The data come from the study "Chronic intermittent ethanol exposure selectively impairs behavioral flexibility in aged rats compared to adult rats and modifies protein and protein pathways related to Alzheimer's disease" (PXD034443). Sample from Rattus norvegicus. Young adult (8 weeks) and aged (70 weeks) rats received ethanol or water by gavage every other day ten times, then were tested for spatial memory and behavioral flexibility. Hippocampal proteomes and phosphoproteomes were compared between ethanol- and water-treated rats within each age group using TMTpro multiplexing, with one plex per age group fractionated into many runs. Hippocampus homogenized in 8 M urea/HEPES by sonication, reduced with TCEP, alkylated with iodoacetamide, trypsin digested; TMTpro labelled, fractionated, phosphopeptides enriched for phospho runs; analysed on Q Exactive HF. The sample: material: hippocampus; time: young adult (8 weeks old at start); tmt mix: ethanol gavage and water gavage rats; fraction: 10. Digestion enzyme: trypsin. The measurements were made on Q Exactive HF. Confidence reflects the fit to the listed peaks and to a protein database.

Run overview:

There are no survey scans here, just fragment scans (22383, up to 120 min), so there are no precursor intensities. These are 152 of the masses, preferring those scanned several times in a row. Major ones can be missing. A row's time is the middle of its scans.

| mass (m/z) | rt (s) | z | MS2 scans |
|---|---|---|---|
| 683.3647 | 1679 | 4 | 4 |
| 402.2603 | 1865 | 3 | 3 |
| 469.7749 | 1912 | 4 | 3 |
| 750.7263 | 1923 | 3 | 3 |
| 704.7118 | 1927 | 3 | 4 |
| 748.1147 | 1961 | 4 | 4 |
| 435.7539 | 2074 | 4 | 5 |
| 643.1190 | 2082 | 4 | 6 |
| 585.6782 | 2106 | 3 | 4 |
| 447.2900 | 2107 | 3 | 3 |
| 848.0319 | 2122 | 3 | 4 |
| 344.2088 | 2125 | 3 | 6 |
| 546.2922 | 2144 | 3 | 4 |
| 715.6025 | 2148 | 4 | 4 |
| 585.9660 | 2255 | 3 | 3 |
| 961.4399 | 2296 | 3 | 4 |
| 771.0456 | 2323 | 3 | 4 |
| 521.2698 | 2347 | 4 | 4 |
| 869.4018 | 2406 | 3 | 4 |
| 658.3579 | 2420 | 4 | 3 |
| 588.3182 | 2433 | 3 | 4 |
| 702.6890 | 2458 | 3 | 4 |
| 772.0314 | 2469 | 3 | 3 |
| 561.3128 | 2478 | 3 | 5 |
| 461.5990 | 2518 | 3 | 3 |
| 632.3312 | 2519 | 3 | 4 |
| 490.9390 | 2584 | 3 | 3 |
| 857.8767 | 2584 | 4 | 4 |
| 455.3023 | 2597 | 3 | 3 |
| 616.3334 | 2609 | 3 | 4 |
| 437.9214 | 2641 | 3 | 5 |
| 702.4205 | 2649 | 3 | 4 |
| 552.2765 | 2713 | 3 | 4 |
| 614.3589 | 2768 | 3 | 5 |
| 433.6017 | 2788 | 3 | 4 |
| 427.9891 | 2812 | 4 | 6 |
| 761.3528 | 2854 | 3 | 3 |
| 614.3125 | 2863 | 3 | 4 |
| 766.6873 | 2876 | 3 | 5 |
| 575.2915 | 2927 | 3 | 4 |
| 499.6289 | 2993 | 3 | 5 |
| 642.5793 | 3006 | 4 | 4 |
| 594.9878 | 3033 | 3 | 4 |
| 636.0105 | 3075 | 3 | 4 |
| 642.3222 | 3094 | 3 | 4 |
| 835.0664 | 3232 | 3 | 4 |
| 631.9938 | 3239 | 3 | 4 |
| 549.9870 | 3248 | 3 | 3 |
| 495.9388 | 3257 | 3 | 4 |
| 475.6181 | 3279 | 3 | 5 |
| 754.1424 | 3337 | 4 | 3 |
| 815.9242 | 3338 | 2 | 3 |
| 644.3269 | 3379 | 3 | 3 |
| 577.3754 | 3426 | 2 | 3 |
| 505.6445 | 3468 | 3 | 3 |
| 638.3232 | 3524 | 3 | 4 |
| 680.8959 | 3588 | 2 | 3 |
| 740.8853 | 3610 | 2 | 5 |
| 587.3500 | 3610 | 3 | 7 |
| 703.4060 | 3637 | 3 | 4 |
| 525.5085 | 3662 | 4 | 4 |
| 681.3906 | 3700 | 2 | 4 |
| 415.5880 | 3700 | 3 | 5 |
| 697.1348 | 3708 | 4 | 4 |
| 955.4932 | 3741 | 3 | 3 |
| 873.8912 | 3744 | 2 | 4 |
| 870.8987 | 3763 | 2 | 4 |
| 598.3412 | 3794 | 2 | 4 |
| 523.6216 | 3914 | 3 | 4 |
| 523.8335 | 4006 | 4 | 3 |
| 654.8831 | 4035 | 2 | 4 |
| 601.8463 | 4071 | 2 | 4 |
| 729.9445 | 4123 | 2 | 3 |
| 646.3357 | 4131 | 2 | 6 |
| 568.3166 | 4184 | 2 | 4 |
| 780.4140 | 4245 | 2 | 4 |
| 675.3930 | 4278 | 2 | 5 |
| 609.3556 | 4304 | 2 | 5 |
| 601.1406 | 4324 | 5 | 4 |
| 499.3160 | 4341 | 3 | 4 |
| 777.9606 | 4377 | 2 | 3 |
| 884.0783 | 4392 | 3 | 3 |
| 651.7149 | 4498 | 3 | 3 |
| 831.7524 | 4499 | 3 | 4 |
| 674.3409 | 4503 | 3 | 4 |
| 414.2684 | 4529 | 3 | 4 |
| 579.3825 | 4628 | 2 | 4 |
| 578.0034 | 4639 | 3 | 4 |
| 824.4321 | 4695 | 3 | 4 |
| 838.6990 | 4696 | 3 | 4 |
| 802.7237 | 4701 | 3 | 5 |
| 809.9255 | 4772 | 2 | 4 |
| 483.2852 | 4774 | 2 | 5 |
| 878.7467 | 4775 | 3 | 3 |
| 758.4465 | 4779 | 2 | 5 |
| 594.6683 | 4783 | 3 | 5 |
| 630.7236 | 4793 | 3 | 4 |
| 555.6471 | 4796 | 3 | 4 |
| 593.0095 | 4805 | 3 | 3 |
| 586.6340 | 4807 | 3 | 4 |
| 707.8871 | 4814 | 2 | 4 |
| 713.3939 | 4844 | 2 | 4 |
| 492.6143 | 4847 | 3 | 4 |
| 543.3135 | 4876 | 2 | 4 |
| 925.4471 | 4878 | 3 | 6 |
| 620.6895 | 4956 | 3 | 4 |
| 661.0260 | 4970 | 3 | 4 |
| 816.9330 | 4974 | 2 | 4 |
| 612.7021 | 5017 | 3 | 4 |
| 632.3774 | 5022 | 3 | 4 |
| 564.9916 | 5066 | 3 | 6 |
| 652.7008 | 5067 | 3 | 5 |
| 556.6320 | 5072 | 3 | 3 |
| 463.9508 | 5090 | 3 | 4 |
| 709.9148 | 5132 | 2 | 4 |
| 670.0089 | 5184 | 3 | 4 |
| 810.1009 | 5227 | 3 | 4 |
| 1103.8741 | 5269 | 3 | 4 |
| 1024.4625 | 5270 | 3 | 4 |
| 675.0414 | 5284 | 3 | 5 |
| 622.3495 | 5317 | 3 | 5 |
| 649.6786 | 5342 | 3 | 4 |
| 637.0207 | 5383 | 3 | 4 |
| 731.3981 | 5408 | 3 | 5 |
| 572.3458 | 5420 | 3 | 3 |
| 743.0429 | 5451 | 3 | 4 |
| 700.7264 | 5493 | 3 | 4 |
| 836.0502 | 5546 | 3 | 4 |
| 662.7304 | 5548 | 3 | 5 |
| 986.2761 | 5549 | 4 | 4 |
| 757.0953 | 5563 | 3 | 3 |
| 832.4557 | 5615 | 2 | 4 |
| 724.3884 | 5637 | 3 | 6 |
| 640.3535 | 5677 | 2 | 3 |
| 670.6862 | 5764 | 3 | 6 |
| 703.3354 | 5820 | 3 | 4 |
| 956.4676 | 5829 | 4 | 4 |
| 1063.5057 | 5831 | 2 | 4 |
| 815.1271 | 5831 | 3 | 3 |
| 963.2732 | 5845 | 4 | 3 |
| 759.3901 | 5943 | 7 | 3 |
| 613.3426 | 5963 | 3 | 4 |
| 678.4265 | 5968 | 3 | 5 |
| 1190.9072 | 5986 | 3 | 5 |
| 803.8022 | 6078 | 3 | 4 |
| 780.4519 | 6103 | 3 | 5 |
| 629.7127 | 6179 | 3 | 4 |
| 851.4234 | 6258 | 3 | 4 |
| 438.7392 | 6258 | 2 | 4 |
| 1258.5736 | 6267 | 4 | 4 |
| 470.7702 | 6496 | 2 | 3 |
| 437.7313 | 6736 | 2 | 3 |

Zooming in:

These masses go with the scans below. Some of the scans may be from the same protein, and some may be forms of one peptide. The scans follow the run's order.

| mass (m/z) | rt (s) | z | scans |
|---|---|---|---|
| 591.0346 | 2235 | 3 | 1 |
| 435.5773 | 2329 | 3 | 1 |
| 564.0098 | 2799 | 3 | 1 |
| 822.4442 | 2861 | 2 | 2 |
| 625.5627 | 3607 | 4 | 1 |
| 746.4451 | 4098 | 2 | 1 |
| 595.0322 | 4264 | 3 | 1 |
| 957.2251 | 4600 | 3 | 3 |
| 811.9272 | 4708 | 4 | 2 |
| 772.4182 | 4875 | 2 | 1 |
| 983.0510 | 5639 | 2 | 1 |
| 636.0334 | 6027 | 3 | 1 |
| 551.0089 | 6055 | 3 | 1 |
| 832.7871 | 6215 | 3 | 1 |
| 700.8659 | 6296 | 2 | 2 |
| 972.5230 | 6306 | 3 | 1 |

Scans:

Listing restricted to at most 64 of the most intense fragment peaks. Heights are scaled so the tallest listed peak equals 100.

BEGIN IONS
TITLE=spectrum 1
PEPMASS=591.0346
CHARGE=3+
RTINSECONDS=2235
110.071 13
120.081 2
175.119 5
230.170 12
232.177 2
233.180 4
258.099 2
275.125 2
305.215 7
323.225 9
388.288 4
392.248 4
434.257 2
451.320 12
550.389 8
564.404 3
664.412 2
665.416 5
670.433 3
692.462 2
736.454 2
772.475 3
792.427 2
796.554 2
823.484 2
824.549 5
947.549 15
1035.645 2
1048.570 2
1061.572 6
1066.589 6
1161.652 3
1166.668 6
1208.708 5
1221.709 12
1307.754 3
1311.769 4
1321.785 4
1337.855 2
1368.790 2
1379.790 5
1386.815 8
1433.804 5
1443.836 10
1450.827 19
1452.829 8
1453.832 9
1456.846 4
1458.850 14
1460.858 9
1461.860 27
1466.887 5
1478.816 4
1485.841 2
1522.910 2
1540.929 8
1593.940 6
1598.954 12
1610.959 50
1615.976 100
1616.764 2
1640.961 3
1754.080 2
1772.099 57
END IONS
Explained peaks:
| m/z | ion |
|---|---|
| 451.320 | y1 |
| 550.389 | y2 |
| 665.416 | y3 |
| 736.454 | y4 |
| 947.549 | y6 |
| 392.248 | b1 |
| 824.549 | b2 |
| 1035.645 | b4 |
| 1221.709 | b6 |
| 796.554 | a2 |
| 305.215 | cleaved tag |
Sequence: [TMTpro]-SK[TMTpro]PNADVK[TMTpro] (fairly confident)
From: RCG40012, isoform CRA_a (Pgm2l1, A6I6M0)

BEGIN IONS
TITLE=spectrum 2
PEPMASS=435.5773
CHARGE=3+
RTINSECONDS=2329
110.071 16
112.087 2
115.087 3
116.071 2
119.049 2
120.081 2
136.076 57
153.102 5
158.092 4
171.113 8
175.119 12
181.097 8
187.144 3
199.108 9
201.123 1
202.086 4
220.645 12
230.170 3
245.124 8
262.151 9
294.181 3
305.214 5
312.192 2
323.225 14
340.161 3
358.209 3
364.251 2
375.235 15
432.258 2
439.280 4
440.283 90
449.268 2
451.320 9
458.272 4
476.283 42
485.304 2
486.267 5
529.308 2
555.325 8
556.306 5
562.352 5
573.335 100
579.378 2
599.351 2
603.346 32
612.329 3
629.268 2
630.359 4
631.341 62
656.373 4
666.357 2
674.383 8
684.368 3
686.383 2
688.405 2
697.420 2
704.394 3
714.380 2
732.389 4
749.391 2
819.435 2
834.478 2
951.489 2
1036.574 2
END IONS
Explained peaks:
| m/z | ion |
|---|---|
| 175.119 | y1 |
| 262.151 | y2 |
| 375.235 | y3 |
| 476.283 | y4 |
| 573.335 | y5 |
| 674.383 | y6 |
| 631.341 | b2 |
| 732.389 | b3 |
| 158.092 | y1-NH3 |
| 245.124 | y2-NH3 |
| 358.209 | y3-NH3 |
| 458.272 | y4-H2O |
| 555.325 | y5-H2O |
| 556.306 | y5-NH3 |
| 656.373 | y6-H2O |
| 819.435 | y7-H2O |
| 714.380 | b3-H2O |
| 440.283 | a1 |
| 603.346 | a2 |
| 704.394 | a3 |
| 171.113 | int. TP-CO |
| 181.097 | int. TP-H2O |
| 199.108 | int. TP |
| 201.123 | int. IS |
| 294.181 | int. PTI-H2O |
| 312.192 | int. PTI |
| 112.087 | imm R-NH3 |
| 136.076 | imm Y |
| 305.214 | cleaved tag |
Sequence: [TMTpro]-YYTPTISR (confident)
From: Proteasome subunit beta type-2 (Psmb2, P40307)

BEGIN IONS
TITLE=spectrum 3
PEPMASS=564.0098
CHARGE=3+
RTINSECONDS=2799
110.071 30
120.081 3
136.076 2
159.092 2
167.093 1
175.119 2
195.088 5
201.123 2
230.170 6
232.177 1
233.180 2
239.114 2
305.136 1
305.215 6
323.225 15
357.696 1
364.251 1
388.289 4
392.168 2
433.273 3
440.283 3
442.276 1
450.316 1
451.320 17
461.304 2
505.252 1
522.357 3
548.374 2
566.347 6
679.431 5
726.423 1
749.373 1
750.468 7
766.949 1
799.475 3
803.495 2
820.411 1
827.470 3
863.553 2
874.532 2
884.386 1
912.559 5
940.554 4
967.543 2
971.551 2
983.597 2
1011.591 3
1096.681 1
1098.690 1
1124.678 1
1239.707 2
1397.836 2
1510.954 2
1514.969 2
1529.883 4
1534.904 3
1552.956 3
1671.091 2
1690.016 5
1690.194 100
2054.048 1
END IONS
Explained peaks:
| m/z | ion |
|---|---|
| 451.320 | y1 |
| 566.347 | y2 |
| 679.431 | y3 |
| 750.468 | y4 |
| 863.553 | y5 |
| 442.276 | b1 |
| 357.696 | b4²⁺ |
| 827.470 | b5 |
| 940.554 | b6 |
| 1011.591 | b7 |
| 1124.678 | b8 |
| 1239.707 | b9 |
| 799.475 | a5 |
| 912.559 | a6 |
| 983.597 | a7 |
| 1096.681 | a8 |
| 1690.016 | p |
| 110.071 | imm H |
| 305.215 | cleaved tag |
Sequence: [TMTpro]-HGQSLLALDK[TMTpro] (confident)
From: Actin binding LIM protein family, member 3 (Ablim3, A0ABK0M3S5)

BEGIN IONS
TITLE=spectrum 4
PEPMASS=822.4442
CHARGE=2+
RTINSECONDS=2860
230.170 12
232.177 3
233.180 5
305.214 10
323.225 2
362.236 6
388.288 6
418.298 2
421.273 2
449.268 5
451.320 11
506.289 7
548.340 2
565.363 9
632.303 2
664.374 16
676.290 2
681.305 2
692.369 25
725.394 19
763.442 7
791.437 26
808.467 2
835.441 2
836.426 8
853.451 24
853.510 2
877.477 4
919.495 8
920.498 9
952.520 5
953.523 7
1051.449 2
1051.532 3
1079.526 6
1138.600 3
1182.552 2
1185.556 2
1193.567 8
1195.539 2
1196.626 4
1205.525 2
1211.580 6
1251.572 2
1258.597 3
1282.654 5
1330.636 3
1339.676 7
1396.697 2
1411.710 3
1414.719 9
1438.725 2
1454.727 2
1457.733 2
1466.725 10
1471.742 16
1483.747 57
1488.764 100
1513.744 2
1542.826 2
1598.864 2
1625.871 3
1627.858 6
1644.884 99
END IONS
Explained peaks:
| m/z | ion |
|---|---|
| 451.320 | y1 |
| 565.363 | y2 |
| 725.394 | y3 |
| 853.451 | y4 |
| 952.520 | y5 |
| 1138.600 | y6 |
| 1282.654 | y8 |
| 362.236 | b1 |
| 449.268 | b2 |
| 506.289 | b3 |
| 692.369 | b4 |
| 791.437 | b5 |
| 919.495 | b6 |
| 1079.526 | b7 |
| 1193.567 | b8 |
| 548.340 | y2-NH3 |
| 835.441 | y4-H2O |
| 836.426 | y4-NH3 |
| 421.273 | a2 |
| 664.374 | a4 |
| 763.442 | a5 |
| 1051.532 | a7 |
| 305.214 | cleaved tag |
Sequence: [TMTpro]-GSGWVQC[Carbamidomethyl]NK[TMTpro] (confident)
From: ADAM metallopeptidase domain 11 (Adam11, D4A6U1)

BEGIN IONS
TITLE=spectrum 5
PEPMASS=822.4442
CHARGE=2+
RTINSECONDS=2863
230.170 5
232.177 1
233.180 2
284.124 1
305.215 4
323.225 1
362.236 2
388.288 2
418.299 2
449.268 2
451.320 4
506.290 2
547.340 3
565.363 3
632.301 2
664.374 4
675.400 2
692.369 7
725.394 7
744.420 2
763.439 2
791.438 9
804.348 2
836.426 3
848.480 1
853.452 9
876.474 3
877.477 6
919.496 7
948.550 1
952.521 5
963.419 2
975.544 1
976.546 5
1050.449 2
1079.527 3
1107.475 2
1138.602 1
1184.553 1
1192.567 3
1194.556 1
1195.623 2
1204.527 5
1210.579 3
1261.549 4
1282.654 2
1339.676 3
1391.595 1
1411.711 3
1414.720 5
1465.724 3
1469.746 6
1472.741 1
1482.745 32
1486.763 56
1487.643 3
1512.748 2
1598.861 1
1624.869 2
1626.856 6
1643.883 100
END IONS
Same precursor as scan 4 and at about the same time. Recurring here: scan 4's b7, y1, y2, y3, y4, y5, y6 and y8.
Explained peaks:
| m/z | ion |
|---|---|
| 451.320 | y1 |
| 565.363 | y2 |
| 725.394 | y3 |
| 853.452 | y4 |
| 952.521 | y5 |
| 1138.602 | y6 |
| 1195.623 | y7 |
| 1282.654 | y8 |
| 362.236 | b1 |
| 449.268 | b2 |
| 506.290 | b3 |
| 692.369 | b4 |
| 791.438 | b5 |
| 919.496 | b6 |
| 1079.527 | b7 |
| 836.426 | y4-NH3 |
| 664.374 | a4 |
| 763.439 | a5 |
| 1643.883 | p |
| 305.215 | cleaved tag |
Sequence: [TMTpro]-GSGWVQC[Carbamidomethyl]NK[TMTpro] (confident)
From: ADAM metallopeptidase domain 11 (Adam11, D4A6U1)
Probably co-isolated: [TMTpro]-LEQSNVPEGPGSGTGDESSGPR/3 at m/z 821.06, with b2 547.340, y6 632.301, b3 675.400, y8 804.348, b5 876.474, b6 975.544

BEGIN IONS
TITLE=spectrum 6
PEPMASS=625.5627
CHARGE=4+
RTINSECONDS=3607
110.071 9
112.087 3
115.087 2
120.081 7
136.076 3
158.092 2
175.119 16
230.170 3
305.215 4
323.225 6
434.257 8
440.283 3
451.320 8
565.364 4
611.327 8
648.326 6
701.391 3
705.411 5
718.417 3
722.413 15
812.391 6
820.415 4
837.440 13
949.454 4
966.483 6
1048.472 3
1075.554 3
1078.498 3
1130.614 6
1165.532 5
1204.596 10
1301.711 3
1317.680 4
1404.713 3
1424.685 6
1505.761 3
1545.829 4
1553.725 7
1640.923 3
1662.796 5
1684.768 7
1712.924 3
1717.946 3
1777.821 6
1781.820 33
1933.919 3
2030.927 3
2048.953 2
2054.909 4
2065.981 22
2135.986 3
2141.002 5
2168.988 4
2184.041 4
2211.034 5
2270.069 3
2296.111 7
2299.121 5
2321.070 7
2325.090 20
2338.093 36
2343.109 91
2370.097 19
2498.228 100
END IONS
Explained peaks:
| m/z | ion |
|---|---|
| 175.119 | y1 |
| 722.413 | y5 |
| 837.440 | y6 |
| 966.483 | y7 |
| 648.326 | y10²⁺ |
| 1424.685 | y11 |
| 1553.725 | y12 |
| 1684.768 | y13 |
| 1781.820 | y14 |
| 2065.981 | y16 |
| 434.257 | b1 |
| 718.417 | b3 |
| 1075.554 | b6 |
| 1204.596 | b7 |
| 1317.680 | b8 |
| 1404.713 | b9 |
| 1662.796 | b11 |
| 1777.821 | b12 |
| 1933.919 | b13 |
| 158.092 | y1-NH3 |
| 820.415 | y6-NH3 |
| 949.454 | y7-NH3 |
| 1078.498 | y8-NH3 |
| 1165.532 | y9-NH3 |
| 2048.953 | y16-NH3 |
| 701.391 | b3-NH3 |
| 112.087 | imm R-NH3 |
| 120.081 | imm F |
| 305.215 | cleaved tag |
Sequence: [TMTpro]-EQRPMEELSEEDRFMLR (confident)
From: Formin-like 1 (Fmnl1, A0A8I5ZYX6)

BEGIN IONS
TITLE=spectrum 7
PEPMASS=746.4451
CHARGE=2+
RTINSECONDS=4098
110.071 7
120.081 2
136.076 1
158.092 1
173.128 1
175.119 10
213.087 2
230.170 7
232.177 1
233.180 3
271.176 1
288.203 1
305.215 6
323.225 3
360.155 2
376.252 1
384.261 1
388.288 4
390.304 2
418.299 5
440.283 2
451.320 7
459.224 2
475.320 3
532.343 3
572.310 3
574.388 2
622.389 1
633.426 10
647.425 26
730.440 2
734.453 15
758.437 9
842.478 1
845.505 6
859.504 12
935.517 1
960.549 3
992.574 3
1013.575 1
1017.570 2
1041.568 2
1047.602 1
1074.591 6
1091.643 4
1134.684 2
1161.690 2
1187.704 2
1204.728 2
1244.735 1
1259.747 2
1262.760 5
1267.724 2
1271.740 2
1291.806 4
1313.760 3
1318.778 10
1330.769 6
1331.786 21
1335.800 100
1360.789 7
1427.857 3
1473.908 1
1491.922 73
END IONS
Explained peaks:
| m/z | ion |
|---|---|
| 451.320 | y1 |
| 734.453 | y3 |
| 960.549 | y5 |
| 1017.570 | y6 |
| 1074.591 | y7 |
| 418.299 | b1 |
| 475.320 | b2 |
| 532.343 | b3 |
| 758.437 | b5 |
| 1041.568 | b7 |
| 390.304 | a1 |
| 730.440 | a5 |
| 1013.575 | a7 |
| 305.215 | cleaved tag |
Sequence: [TMTpro]-LGGPEPWK[TMTpro] (fairly confident)
From: Chloride channel protein 2 (Clcn2, P35525)

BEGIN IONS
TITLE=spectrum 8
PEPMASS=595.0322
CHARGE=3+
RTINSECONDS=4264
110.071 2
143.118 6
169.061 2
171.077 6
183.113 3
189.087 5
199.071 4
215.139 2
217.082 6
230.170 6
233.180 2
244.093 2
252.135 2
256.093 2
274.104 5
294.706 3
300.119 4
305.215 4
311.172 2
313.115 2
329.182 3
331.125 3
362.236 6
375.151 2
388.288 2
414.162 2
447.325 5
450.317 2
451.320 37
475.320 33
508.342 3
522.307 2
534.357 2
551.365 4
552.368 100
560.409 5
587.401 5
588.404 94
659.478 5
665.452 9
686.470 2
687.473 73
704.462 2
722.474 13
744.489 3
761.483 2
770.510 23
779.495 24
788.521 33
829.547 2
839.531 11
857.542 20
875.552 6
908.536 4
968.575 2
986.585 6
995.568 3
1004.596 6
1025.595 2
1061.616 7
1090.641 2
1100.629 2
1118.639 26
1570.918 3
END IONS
Explained peaks:
| m/z | ion |
|---|---|
| 451.320 | y1 |
| 552.368 | y2 |
| 665.452 | y3 |
| 722.474 | y4 |
| 779.495 | y5 |
| 908.536 | y6 |
| 995.568 | y7 |
| 362.236 | b1 |
| 475.320 | b2 |
| 588.404 | b3 |
| 687.473 | b4 |
| 788.521 | b5 |
| 875.552 | b6 |
| 1004.596 | b7 |
| 1061.616 | b8 |
| 1118.639 | b9 |
| 534.357 | y2-H2O |
| 704.462 | y4-H2O |
| 761.483 | y5-H2O |
| 770.510 | b5-H2O |
| 857.542 | b6-H2O |
| 986.585 | b7-H2O |
| 1100.629 | b9-H2O |
| 447.325 | a2 |
| 560.409 | a3 |
| 659.478 | a4 |
| 1090.641 | a9 |
| 171.077 | int. TS-H2O |
| 189.087 | int. TS |
| 199.071 | int. SE-H2O |
| 215.139 | int. IT |
| 217.082 | int. SE |
| 244.093 | int. EGG |
| 256.093 | int. SEG-H2O |
| 274.104 | int. SEG |
| 329.182 | int. GGIT |
| 331.125 | int. SEGG |
| 375.151 | int. TSEG |
| 305.215 | cleaved tag |
Sequence: [TMTpro]-GILVTSEGGITK[TMTpro] (confident)
From: Enoyl-CoA delta isomerase 2 (Eci2, Q5XIC0)

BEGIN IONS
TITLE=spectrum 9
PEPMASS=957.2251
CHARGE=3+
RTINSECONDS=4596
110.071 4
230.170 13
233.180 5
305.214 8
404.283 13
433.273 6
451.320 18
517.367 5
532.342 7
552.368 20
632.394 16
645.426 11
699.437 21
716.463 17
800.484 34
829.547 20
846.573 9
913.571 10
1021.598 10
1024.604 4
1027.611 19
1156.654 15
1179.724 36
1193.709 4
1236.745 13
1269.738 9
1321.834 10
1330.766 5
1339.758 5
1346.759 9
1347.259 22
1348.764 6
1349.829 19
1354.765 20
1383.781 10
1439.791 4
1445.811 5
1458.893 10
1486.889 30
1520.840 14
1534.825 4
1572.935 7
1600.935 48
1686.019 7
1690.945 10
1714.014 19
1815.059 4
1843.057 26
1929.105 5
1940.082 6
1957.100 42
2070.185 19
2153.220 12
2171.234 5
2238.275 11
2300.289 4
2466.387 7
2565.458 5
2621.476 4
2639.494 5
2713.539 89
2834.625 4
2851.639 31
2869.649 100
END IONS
Explained peaks:
| m/z | ion |
|---|---|
| 451.320 | y1 |
| 552.368 | y2 |
| 699.437 | y3 |
| 800.484 | y4 |
| 913.571 | y5 |
| 1027.611 | y6 |
| 1156.654 | y7 |
| 1269.738 | y8 |
| 1383.781 | y9 |
| 1520.840 | y10 |
| 1690.945 | y12 |
| 2238.275 | y14 |
| 2466.387 | y16 |
| 404.283 | b1 |
| 517.367 | b2 |
| 632.394 | b3 |
| 1179.724 | b5 |
| 1236.745 | b6 |
| 1349.829 | b7 |
| 1486.889 | b8 |
| 1600.935 | b9 |
| 1714.014 | b10 |
| 1843.057 | b11 |
| 1957.100 | b12 |
| 2070.185 | b13 |
| 2171.234 | b14 |
| 1940.082 | b12-NH3 |
| 2153.220 | b14-H2O |
| 2300.289 | b15-H2O |
| 1321.834 | a7 |
| 1458.893 | a8 |
| 1572.935 | a9 |
| 1686.019 | a10 |
| 1815.059 | a11 |
| 1929.105 | a12 |
| 2869.649 | p |
| 110.071 | imm H |
| 305.214 | cleaved tag |
Sequence: [TMTpro]-VIDK[TMTpro]DGIHNLENITFTK[TMTpro] (confident)
From: Proteasome subunit beta type-2 (Psmb2, P40307)

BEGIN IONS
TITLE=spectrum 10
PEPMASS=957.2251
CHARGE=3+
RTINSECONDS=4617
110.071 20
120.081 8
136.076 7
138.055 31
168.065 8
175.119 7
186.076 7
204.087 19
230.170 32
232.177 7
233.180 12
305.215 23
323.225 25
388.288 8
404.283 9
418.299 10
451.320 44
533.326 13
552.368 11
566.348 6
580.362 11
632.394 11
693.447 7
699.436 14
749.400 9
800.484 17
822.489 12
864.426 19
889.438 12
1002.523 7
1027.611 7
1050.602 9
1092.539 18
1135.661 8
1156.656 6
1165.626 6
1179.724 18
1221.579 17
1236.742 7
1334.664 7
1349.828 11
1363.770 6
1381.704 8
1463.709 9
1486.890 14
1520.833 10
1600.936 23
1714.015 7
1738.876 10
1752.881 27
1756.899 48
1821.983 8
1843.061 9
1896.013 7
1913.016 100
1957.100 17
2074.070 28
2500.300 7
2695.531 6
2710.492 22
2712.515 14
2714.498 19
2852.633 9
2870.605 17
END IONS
Same precursor as scan 9 and at about the same time. Recurring here: scan 9's b12, y1, y2, y3, y4, y6, y7 and y10.
Explained peaks:
| m/z | ion |
|---|---|
| 451.320 | y1 |
| 552.368 | y2 |
| 699.436 | y3 |
| 800.484 | y4 |
| 1027.611 | y6 |
| 1156.656 | y7 |
| 1520.833 | y10 |
| 404.283 | b1 |
| 632.394 | b3 |
| 1179.724 | b5 |
| 1236.742 | b6 |
| 1349.828 | b7 |
| 1486.890 | b8 |
| 1600.936 | b9 |
| 1714.015 | b10 |
| 1843.061 | b11 |
| 1957.100 | b12 |
| 110.071 | imm H |
| 120.081 | imm F |
| 305.215 | cleaved tag |
Sequence: [TMTpro]-VIDK[TMTpro]DGIHNLENITFTK[TMTpro] (confident)
From: Proteasome subunit beta type-2 (Psmb2, P40307)

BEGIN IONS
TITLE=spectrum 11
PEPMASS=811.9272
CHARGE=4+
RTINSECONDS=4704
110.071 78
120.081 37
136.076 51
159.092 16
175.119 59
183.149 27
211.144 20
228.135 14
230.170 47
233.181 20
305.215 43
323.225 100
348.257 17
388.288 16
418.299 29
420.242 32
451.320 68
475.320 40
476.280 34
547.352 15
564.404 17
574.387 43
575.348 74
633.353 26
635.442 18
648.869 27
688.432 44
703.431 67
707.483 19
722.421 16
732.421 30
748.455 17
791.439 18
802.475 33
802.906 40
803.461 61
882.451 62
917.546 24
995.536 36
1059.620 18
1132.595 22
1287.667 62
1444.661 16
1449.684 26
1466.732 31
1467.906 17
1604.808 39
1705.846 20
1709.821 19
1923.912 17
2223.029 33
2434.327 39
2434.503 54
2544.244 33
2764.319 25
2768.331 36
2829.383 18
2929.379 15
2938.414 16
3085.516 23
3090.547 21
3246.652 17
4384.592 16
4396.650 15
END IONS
Explained peaks: none made
Sequence: not identified

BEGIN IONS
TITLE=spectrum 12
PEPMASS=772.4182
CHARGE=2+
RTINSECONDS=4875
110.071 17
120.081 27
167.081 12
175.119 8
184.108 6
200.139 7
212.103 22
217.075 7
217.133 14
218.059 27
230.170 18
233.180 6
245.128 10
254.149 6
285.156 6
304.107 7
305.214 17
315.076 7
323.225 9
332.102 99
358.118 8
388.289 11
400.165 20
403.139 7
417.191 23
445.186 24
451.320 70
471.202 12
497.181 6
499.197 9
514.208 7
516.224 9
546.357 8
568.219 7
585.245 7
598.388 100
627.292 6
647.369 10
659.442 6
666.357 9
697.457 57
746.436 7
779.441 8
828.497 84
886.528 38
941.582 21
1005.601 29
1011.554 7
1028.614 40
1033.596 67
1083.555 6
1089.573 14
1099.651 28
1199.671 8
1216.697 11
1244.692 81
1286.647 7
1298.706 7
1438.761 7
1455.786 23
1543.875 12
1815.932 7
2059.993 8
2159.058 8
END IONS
Explained peaks:
| m/z | ion |
|---|---|
| 451.320 | y1 |
| 598.388 | y2 |
| 697.457 | y3 |
| 828.497 | y4 |
| 941.582 | y5 |
| 1028.614 | y6 |
| 1099.651 | y7 |
| 218.059 | b2 |
| 332.102 | b3 |
| 445.186 | b4 |
| 516.224 | b5 |
| 315.076 | b3-NH3 |
| 499.197 | b5-NH3 |
| 585.245 | b6-H2O |
| 304.107 | a3 |
| 417.191 | a4 |
| 285.156 | int. GNI |
| 120.081 | imm F |
| 305.214 | cleaved tag |
Sequence: C[Carbamidomethyl]GNIASIMVFK[TMTpro] (confident)
From: Serine/threonine-protein phosphatase 6 catalytic subunit (Ppp6c, Q64620)

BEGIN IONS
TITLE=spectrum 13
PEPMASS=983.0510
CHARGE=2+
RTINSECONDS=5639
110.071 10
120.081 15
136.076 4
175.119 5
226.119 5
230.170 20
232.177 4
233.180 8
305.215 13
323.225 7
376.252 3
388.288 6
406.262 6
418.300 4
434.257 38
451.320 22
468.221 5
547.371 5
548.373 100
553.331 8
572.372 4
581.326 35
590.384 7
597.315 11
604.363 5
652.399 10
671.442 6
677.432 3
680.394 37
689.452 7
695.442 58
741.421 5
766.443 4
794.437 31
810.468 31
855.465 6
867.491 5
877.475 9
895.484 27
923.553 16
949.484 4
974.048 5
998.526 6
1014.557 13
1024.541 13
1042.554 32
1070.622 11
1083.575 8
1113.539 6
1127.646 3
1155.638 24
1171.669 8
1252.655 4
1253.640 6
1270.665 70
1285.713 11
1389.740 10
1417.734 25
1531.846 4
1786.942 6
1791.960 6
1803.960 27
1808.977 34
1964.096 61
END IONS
Explained peaks:
| m/z | ion |
|---|---|
| 451.320 | y1 |
| 548.373 | y2 |
| 695.442 | y3 |
| 810.468 | y4 |
| 923.553 | y5 |
| 1070.622 | y6 |
| 1171.669 | y7 |
| 1285.713 | y8 |
| 1531.846 | y10 |
| 434.257 | b1 |
| 581.326 | b2 |
| 680.394 | b3 |
| 794.437 | b4 |
| 895.484 | b5 |
| 1042.554 | b6 |
| 1155.638 | b7 |
| 1270.665 | b8 |
| 1417.734 | b9 |
| 677.432 | y3-H2O |
| 877.475 | b5-H2O |
| 1024.541 | b6-H2O |
| 1252.655 | b8-H2O |
| 1253.640 | b8-NH3 |
| 406.262 | a1 |
| 553.331 | a2 |
| 652.399 | a3 |
| 766.443 | a4 |
| 867.491 | a5 |
| 1014.557 | a6 |
| 1127.646 | a7 |
| 1389.740 | a9 |
| 974.048 | p-H2O²⁺ |
| 120.081 | imm F |
| 305.215 | cleaved tag |
Sequence: [TMTpro]-EFVNTFIDFPK[TMTpro] (confident)
From: Enoyl-CoA delta isomerase 2 (Eci2, Q5XIC0)

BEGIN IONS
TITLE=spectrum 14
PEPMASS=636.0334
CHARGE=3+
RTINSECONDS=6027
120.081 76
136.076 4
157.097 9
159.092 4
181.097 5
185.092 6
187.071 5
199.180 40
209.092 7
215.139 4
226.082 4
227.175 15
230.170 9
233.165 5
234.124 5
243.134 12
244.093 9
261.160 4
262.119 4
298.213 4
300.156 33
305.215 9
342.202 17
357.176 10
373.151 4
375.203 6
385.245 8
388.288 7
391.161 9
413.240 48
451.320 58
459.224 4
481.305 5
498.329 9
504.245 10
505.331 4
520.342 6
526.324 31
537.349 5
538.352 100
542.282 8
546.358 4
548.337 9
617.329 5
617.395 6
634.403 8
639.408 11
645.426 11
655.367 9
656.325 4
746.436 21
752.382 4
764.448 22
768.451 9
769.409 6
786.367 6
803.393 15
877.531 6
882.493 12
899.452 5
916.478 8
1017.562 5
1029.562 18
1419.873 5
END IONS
Explained peaks:
| m/z | ion |
|---|---|
| 451.320 | y1 |
| 538.352 | y2 |
| 764.448 | y4 |
| 877.531 | y5 |
| 227.175 | b2 |
| 342.202 | b3 |
| 413.240 | b4 |
| 526.324 | b5 |
| 639.408 | b6 |
| 768.451 | b7 |
| 882.493 | b8 |
| 1029.562 | b9 |
| 520.342 | y2-H2O |
| 617.395 | y3-H2O |
| 746.436 | y4-H2O |
| 199.180 | a2 |
| 385.245 | a4 |
| 498.329 | a5 |
| 157.097 | int. PS-CO |
| 185.092 | int. PS |
| 187.071 | int. DA |
| 215.139 | int. IE-CO |
| 226.082 | int. EN-H2O |
| 233.165 | int. FL-CO |
| 234.124 | int. NF-CO |
| 243.134 | int. IE |
| 244.093 | int. EN |
| 261.160 | int. FL |
| 262.119 | int. NF |
| 298.213 | int. ALI |
| 300.156 | int. IDA |
| 357.176 | int. IEN |
| 373.151 | int. ENF-H2O |
| 375.203 | int. NFL |
| 391.161 | int. ENF |
| 504.245 | int. IENF |
| 120.081 | imm F |
| 305.215 | cleaved tag |
Sequence: LIDALIENFLEPSK[TMTpro] (confident)
From: RCG40012, isoform CRA_a (Pgm2l1, A6I6M0)

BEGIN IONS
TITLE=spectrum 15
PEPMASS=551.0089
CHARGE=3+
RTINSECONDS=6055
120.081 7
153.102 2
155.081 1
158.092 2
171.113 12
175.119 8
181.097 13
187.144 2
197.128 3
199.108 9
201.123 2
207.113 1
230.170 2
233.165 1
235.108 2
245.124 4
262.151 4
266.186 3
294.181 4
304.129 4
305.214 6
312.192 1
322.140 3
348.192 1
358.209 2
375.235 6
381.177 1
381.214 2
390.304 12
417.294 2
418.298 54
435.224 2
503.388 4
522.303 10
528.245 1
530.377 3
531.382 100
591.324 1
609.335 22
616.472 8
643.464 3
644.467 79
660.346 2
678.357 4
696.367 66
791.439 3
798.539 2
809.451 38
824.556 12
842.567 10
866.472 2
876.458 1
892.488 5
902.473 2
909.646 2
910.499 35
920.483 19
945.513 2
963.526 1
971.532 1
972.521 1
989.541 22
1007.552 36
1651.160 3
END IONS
Explained peaks:
| m/z | ion |
|---|---|
| 175.119 | y1 |
| 262.151 | y2 |
| 375.235 | y3 |
| 522.303 | y4 |
| 609.335 | y5 |
| 696.367 | y6 |
| 809.451 | y7 |
| 910.499 | y8 |
| 1007.552 | y9 |
| 418.298 | b1 |
| 531.382 | b2 |
| 644.467 | b3 |
| 842.567 | b5 |
| 158.092 | y1-NH3 |
| 245.124 | y2-NH3 |
| 358.209 | y3-NH3 |
| 591.324 | y5-H2O |
| 678.357 | y6-H2O |
| 791.439 | y7-H2O |
| 892.488 | y8-H2O |
| 989.541 | y9-H2O |
| 824.556 | b5-H2O |
| 390.304 | a1 |
| 503.388 | a2 |
| 616.472 | a3 |
| 171.113 | int. PT-CO |
| 181.097 | int. PT-H2O |
| 199.108 | int. PT |
| 201.123 | int. LS |
| 207.113 | int. SF-CO |
| 235.108 | int. SF |
| 294.181 | int. LPT-H2O |
| 304.129 | int. SSF-H2O |
| 312.192 | int. LPT |
| 322.140 | int. SSF |
| 348.192 | int. SFI |
| 435.224 | int. LSSF |
| 120.081 | imm F |
| 305.214 | cleaved tag |
Sequence: [TMTpro]-ILLPTLSSFISR (confident)
From: Guided entry of tail-anchored proteins factor 1 (Get1, Q6P6S5)

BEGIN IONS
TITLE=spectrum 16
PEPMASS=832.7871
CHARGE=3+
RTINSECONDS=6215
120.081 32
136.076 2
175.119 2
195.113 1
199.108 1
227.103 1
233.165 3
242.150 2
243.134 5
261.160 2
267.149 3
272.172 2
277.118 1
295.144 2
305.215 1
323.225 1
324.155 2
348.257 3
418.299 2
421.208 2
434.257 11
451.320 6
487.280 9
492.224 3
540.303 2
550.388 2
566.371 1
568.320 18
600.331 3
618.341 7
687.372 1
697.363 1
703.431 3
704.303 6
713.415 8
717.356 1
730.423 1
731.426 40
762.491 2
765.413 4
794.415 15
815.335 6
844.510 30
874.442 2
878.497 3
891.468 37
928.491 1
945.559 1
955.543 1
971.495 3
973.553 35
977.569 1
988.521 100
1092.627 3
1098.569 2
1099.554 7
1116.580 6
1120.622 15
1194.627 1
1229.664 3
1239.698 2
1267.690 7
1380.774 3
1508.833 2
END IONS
Explained peaks:
| m/z | ion |
|---|---|
| 175.119 | y1 |
| 272.172 | y2 |
| 568.320 | y6 |
| 697.363 | y7 |
| 794.415 | y8 |
| 891.468 | y9 |
| 988.521 | y10 |
| 1116.580 | y11 |
| 1229.664 | y12 |
| 434.257 | b1 |
| 618.341 | b3 |
| 731.426 | b4 |
| 844.510 | b5 |
| 973.553 | b6 |
| 1120.622 | b7 |
| 1267.690 | b8 |
| 1380.774 | b9 |
| 1508.833 | b10 |
| 874.442 | y9-NH3 |
| 971.495 | y10-NH3 |
| 1098.569 | y11-H2O |
| 1099.554 | y11-NH3 |
| 600.331 | b3-H2O |
| 713.415 | b4-H2O |
| 955.543 | b6-H2O |
| 703.431 | a4 |
| 945.559 | a6 |
| 1092.627 | a7 |
| 1239.698 | a8 |
| 195.113 | int. PP |
| 199.108 | int. PE-CO |
| 227.103 | int. PE |
| 233.165 | int. FL-CO |
| 242.150 | int. LQ |
| 243.134 | int. LE |
| 261.160 | int. FL |
| 267.149 | int. FF-CO |
| 277.118 | int. EF |
| 295.144 | int. FF |
| 324.155 | int. PPE |
| 421.208 | int. PPPE |
| 540.303 | int. PSLLE |
| 687.372 | int. PSLLEF |
| 120.081 | imm F |
| 305.215 | cleaved tag |
Sequence: [TMTpro]-EPSLLEFFLQPPPEPGAAPR (confident)
From: FHF complex subunit HOOK-interacting protein 1B (Fhip1b, Q66H54)

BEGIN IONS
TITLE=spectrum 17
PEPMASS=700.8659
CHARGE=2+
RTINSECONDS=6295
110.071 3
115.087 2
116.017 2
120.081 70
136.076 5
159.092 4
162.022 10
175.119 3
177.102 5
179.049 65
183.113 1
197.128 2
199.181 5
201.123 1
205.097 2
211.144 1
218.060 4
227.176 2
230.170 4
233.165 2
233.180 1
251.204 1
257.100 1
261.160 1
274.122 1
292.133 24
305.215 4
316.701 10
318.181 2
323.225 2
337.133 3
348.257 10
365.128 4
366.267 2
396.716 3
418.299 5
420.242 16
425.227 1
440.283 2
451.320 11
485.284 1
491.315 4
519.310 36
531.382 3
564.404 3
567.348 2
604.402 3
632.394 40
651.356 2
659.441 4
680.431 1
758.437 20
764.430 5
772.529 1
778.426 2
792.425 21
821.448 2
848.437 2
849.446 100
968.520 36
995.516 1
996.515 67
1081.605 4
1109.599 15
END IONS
Explained peaks:
| m/z | ion |
|---|---|
| 179.049 | y1 |
| 292.133 | y2 |
| 420.242 | b1 |
| 519.310 | b2 |
| 632.394 | b3 |
| 792.425 | b4 |
| 849.446 | b5 |
| 996.515 | b6 |
| 1109.599 | b7 |
| 274.122 | y2-H2O |
| 491.315 | a2 |
| 604.402 | a3 |
| 764.430 | a4 |
| 821.448 | a5 |
| 968.520 | a6 |
| 1081.605 | a7 |
| 177.102 | int. GF-CO |
| 199.181 | int. LL-CO |
| 205.097 | int. GF |
| 218.060 | int. C[Carbamidomethyl]G |
| 227.176 | int. LL |
| 233.165 | int. FL-CO |
| 261.160 | int. FL |
| 318.181 | int. GFL |
| 365.128 | int. C[Carbamidomethyl]GF |
| 120.081 | imm F |
| 305.215 | cleaved tag |
Sequence: [TMTpro]-DVLC[Carbamidomethyl]GFLLC[Carbamidomethyl] (confident)
From: ADAM metallopeptidase domain 11 (Adam11, D4A6U1)

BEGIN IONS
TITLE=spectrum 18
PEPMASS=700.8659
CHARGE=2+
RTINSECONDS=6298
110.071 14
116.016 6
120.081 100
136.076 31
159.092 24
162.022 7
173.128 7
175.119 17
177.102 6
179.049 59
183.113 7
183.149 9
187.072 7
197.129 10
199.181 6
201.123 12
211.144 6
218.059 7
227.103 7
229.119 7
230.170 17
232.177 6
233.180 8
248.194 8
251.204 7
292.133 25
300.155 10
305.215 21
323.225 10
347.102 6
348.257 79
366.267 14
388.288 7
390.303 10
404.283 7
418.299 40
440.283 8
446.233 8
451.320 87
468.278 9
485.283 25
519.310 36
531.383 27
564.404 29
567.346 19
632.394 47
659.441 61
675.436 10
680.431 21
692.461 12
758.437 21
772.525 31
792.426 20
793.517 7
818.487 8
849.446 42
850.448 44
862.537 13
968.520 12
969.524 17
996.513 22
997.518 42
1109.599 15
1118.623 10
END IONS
Same precursor as scan 17 and at about the same time. Recurring here: scan 17's b2, b3, b4, b5, b6, b7, y1 and y2.
Explained peaks:
| m/z | ion |
|---|---|
| 179.049 | y1 |
| 292.133 | y2 |
| 519.310 | b2 |
| 632.394 | b3 |
| 792.426 | b4 |
| 849.446 | b5 |
| 996.513 | b6 |
| 1109.599 | b7 |
| 968.520 | a6 |
| 120.081 | imm F |
| 305.215 | cleaved tag |
| 850.448 | b5 M+1 |
Sequence: [TMTpro]-DVLC[Carbamidomethyl]GFLLC[Carbamidomethyl] (fairly confident)
From: ADAM metallopeptidase domain 11 (Adam11, D4A6U1)

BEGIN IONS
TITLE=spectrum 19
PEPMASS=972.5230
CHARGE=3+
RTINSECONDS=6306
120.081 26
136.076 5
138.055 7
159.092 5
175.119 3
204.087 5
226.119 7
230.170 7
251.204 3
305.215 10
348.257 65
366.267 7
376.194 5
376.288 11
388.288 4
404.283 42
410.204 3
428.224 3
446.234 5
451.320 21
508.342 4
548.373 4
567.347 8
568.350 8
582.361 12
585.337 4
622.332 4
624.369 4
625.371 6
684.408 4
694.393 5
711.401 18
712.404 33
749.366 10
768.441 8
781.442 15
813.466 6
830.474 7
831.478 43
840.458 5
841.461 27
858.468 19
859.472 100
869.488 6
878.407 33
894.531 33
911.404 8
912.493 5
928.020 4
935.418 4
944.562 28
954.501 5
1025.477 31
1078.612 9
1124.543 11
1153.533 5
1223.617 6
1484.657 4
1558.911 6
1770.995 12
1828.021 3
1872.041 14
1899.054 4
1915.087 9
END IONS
Explained peaks:
| m/z | ion |
|---|---|
| 451.320 | y1 |
| 582.361 | y2 |
| 768.441 | y3 |
| 869.488 | y4 |
| 781.442 | b4 |
| 894.531 | b5 |
| 1078.612 | b7 |
| 120.081 | imm F |
| 159.092 | imm W |
| 305.215 | cleaved tag |
Sequence: [TMTpro]-FLSEIPSPQLLQEEMTWMK[TMTpro] (fairly confident)
From: ethanolamine kinase (Etnk1, A6IMX1)

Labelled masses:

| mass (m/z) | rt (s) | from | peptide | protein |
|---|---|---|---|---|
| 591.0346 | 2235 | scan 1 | [TMTpro]-SK[TMTpro]PNADVK[TMTpro] | Pgm2l1 |
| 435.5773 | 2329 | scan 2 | [TMTpro]-YYTPTISR | Psmb2 |
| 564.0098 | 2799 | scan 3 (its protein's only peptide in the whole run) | [TMTpro]-HGQSLLALDK[TMTpro] | Ablim3 (rests on one peptide) |
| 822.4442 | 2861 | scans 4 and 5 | [TMTpro]-GSGWVQC[Carbamidomethyl]NK[TMTpro] | Adam11 |
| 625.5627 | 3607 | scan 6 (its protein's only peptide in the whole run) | [TMTpro]-EQRPMEELSEEDRFMLR | Fmnl1 (rests on one peptide) |
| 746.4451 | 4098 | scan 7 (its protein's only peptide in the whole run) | [TMTpro]-LGGPEPWK[TMTpro] | Clcn2 (rests on one peptide) |
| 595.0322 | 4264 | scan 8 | [TMTpro]-GILVTSEGGITK[TMTpro] | Eci2 |
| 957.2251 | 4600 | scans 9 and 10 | [TMTpro]-VIDK[TMTpro]DGIHNLENITFTK[TMTpro] | Psmb2 |
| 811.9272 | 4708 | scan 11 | no label | - |
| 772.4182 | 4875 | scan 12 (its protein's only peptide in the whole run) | C[Carbamidomethyl]GNIASIMVFK[TMTpro] | Ppp6c (rests on one peptide) |
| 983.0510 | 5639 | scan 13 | [TMTpro]-EFVNTFIDFPK[TMTpro] | Eci2 |
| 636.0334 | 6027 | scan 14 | LIDALIENFLEPSK[TMTpro] | Pgm2l1 |
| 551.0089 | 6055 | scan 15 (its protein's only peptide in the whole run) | [TMTpro]-ILLPTLSSFISR | Get1 (rests on one peptide) |
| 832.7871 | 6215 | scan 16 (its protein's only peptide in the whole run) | [TMTpro]-EPSLLEFFLQPPPEPGAAPR | Fhip1b (rests on one peptide) |
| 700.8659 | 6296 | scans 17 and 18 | [TMTpro]-DVLC[Carbamidomethyl]GFLLC[Carbamidomethyl] | Adam11 |
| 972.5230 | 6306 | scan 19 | [TMTpro]-FLSEIPSPQLLQEEMTWMK[TMTpro] | Etnk1 |

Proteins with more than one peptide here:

- Scans 1 and 14: 2 peptides of RCG40012, isoform CRA_a (Pgm2l1, A6I6M0). These scans cover residues 372-379 and 600-613 of its 621 residues.
- Scans 2, 9 and 10: 2 peptides of Proteasome subunit beta type-2 (Psmb2, P40307). These scans cover residues 146-153 and 182-198 of its 201 residues.
- Scans 4, 5, 17 and 18: 2 peptides of ADAM metallopeptidase domain 11 (Adam11, D4A6U1). These scans cover residues 550-558 and 560-568 of its 794 residues.
- Scans 8 and 13: 2 peptides of Enoyl-CoA delta isomerase 2 (Eci2, Q5XIC0). These scans cover residues 139-150 and 223-233 of its 391 residues.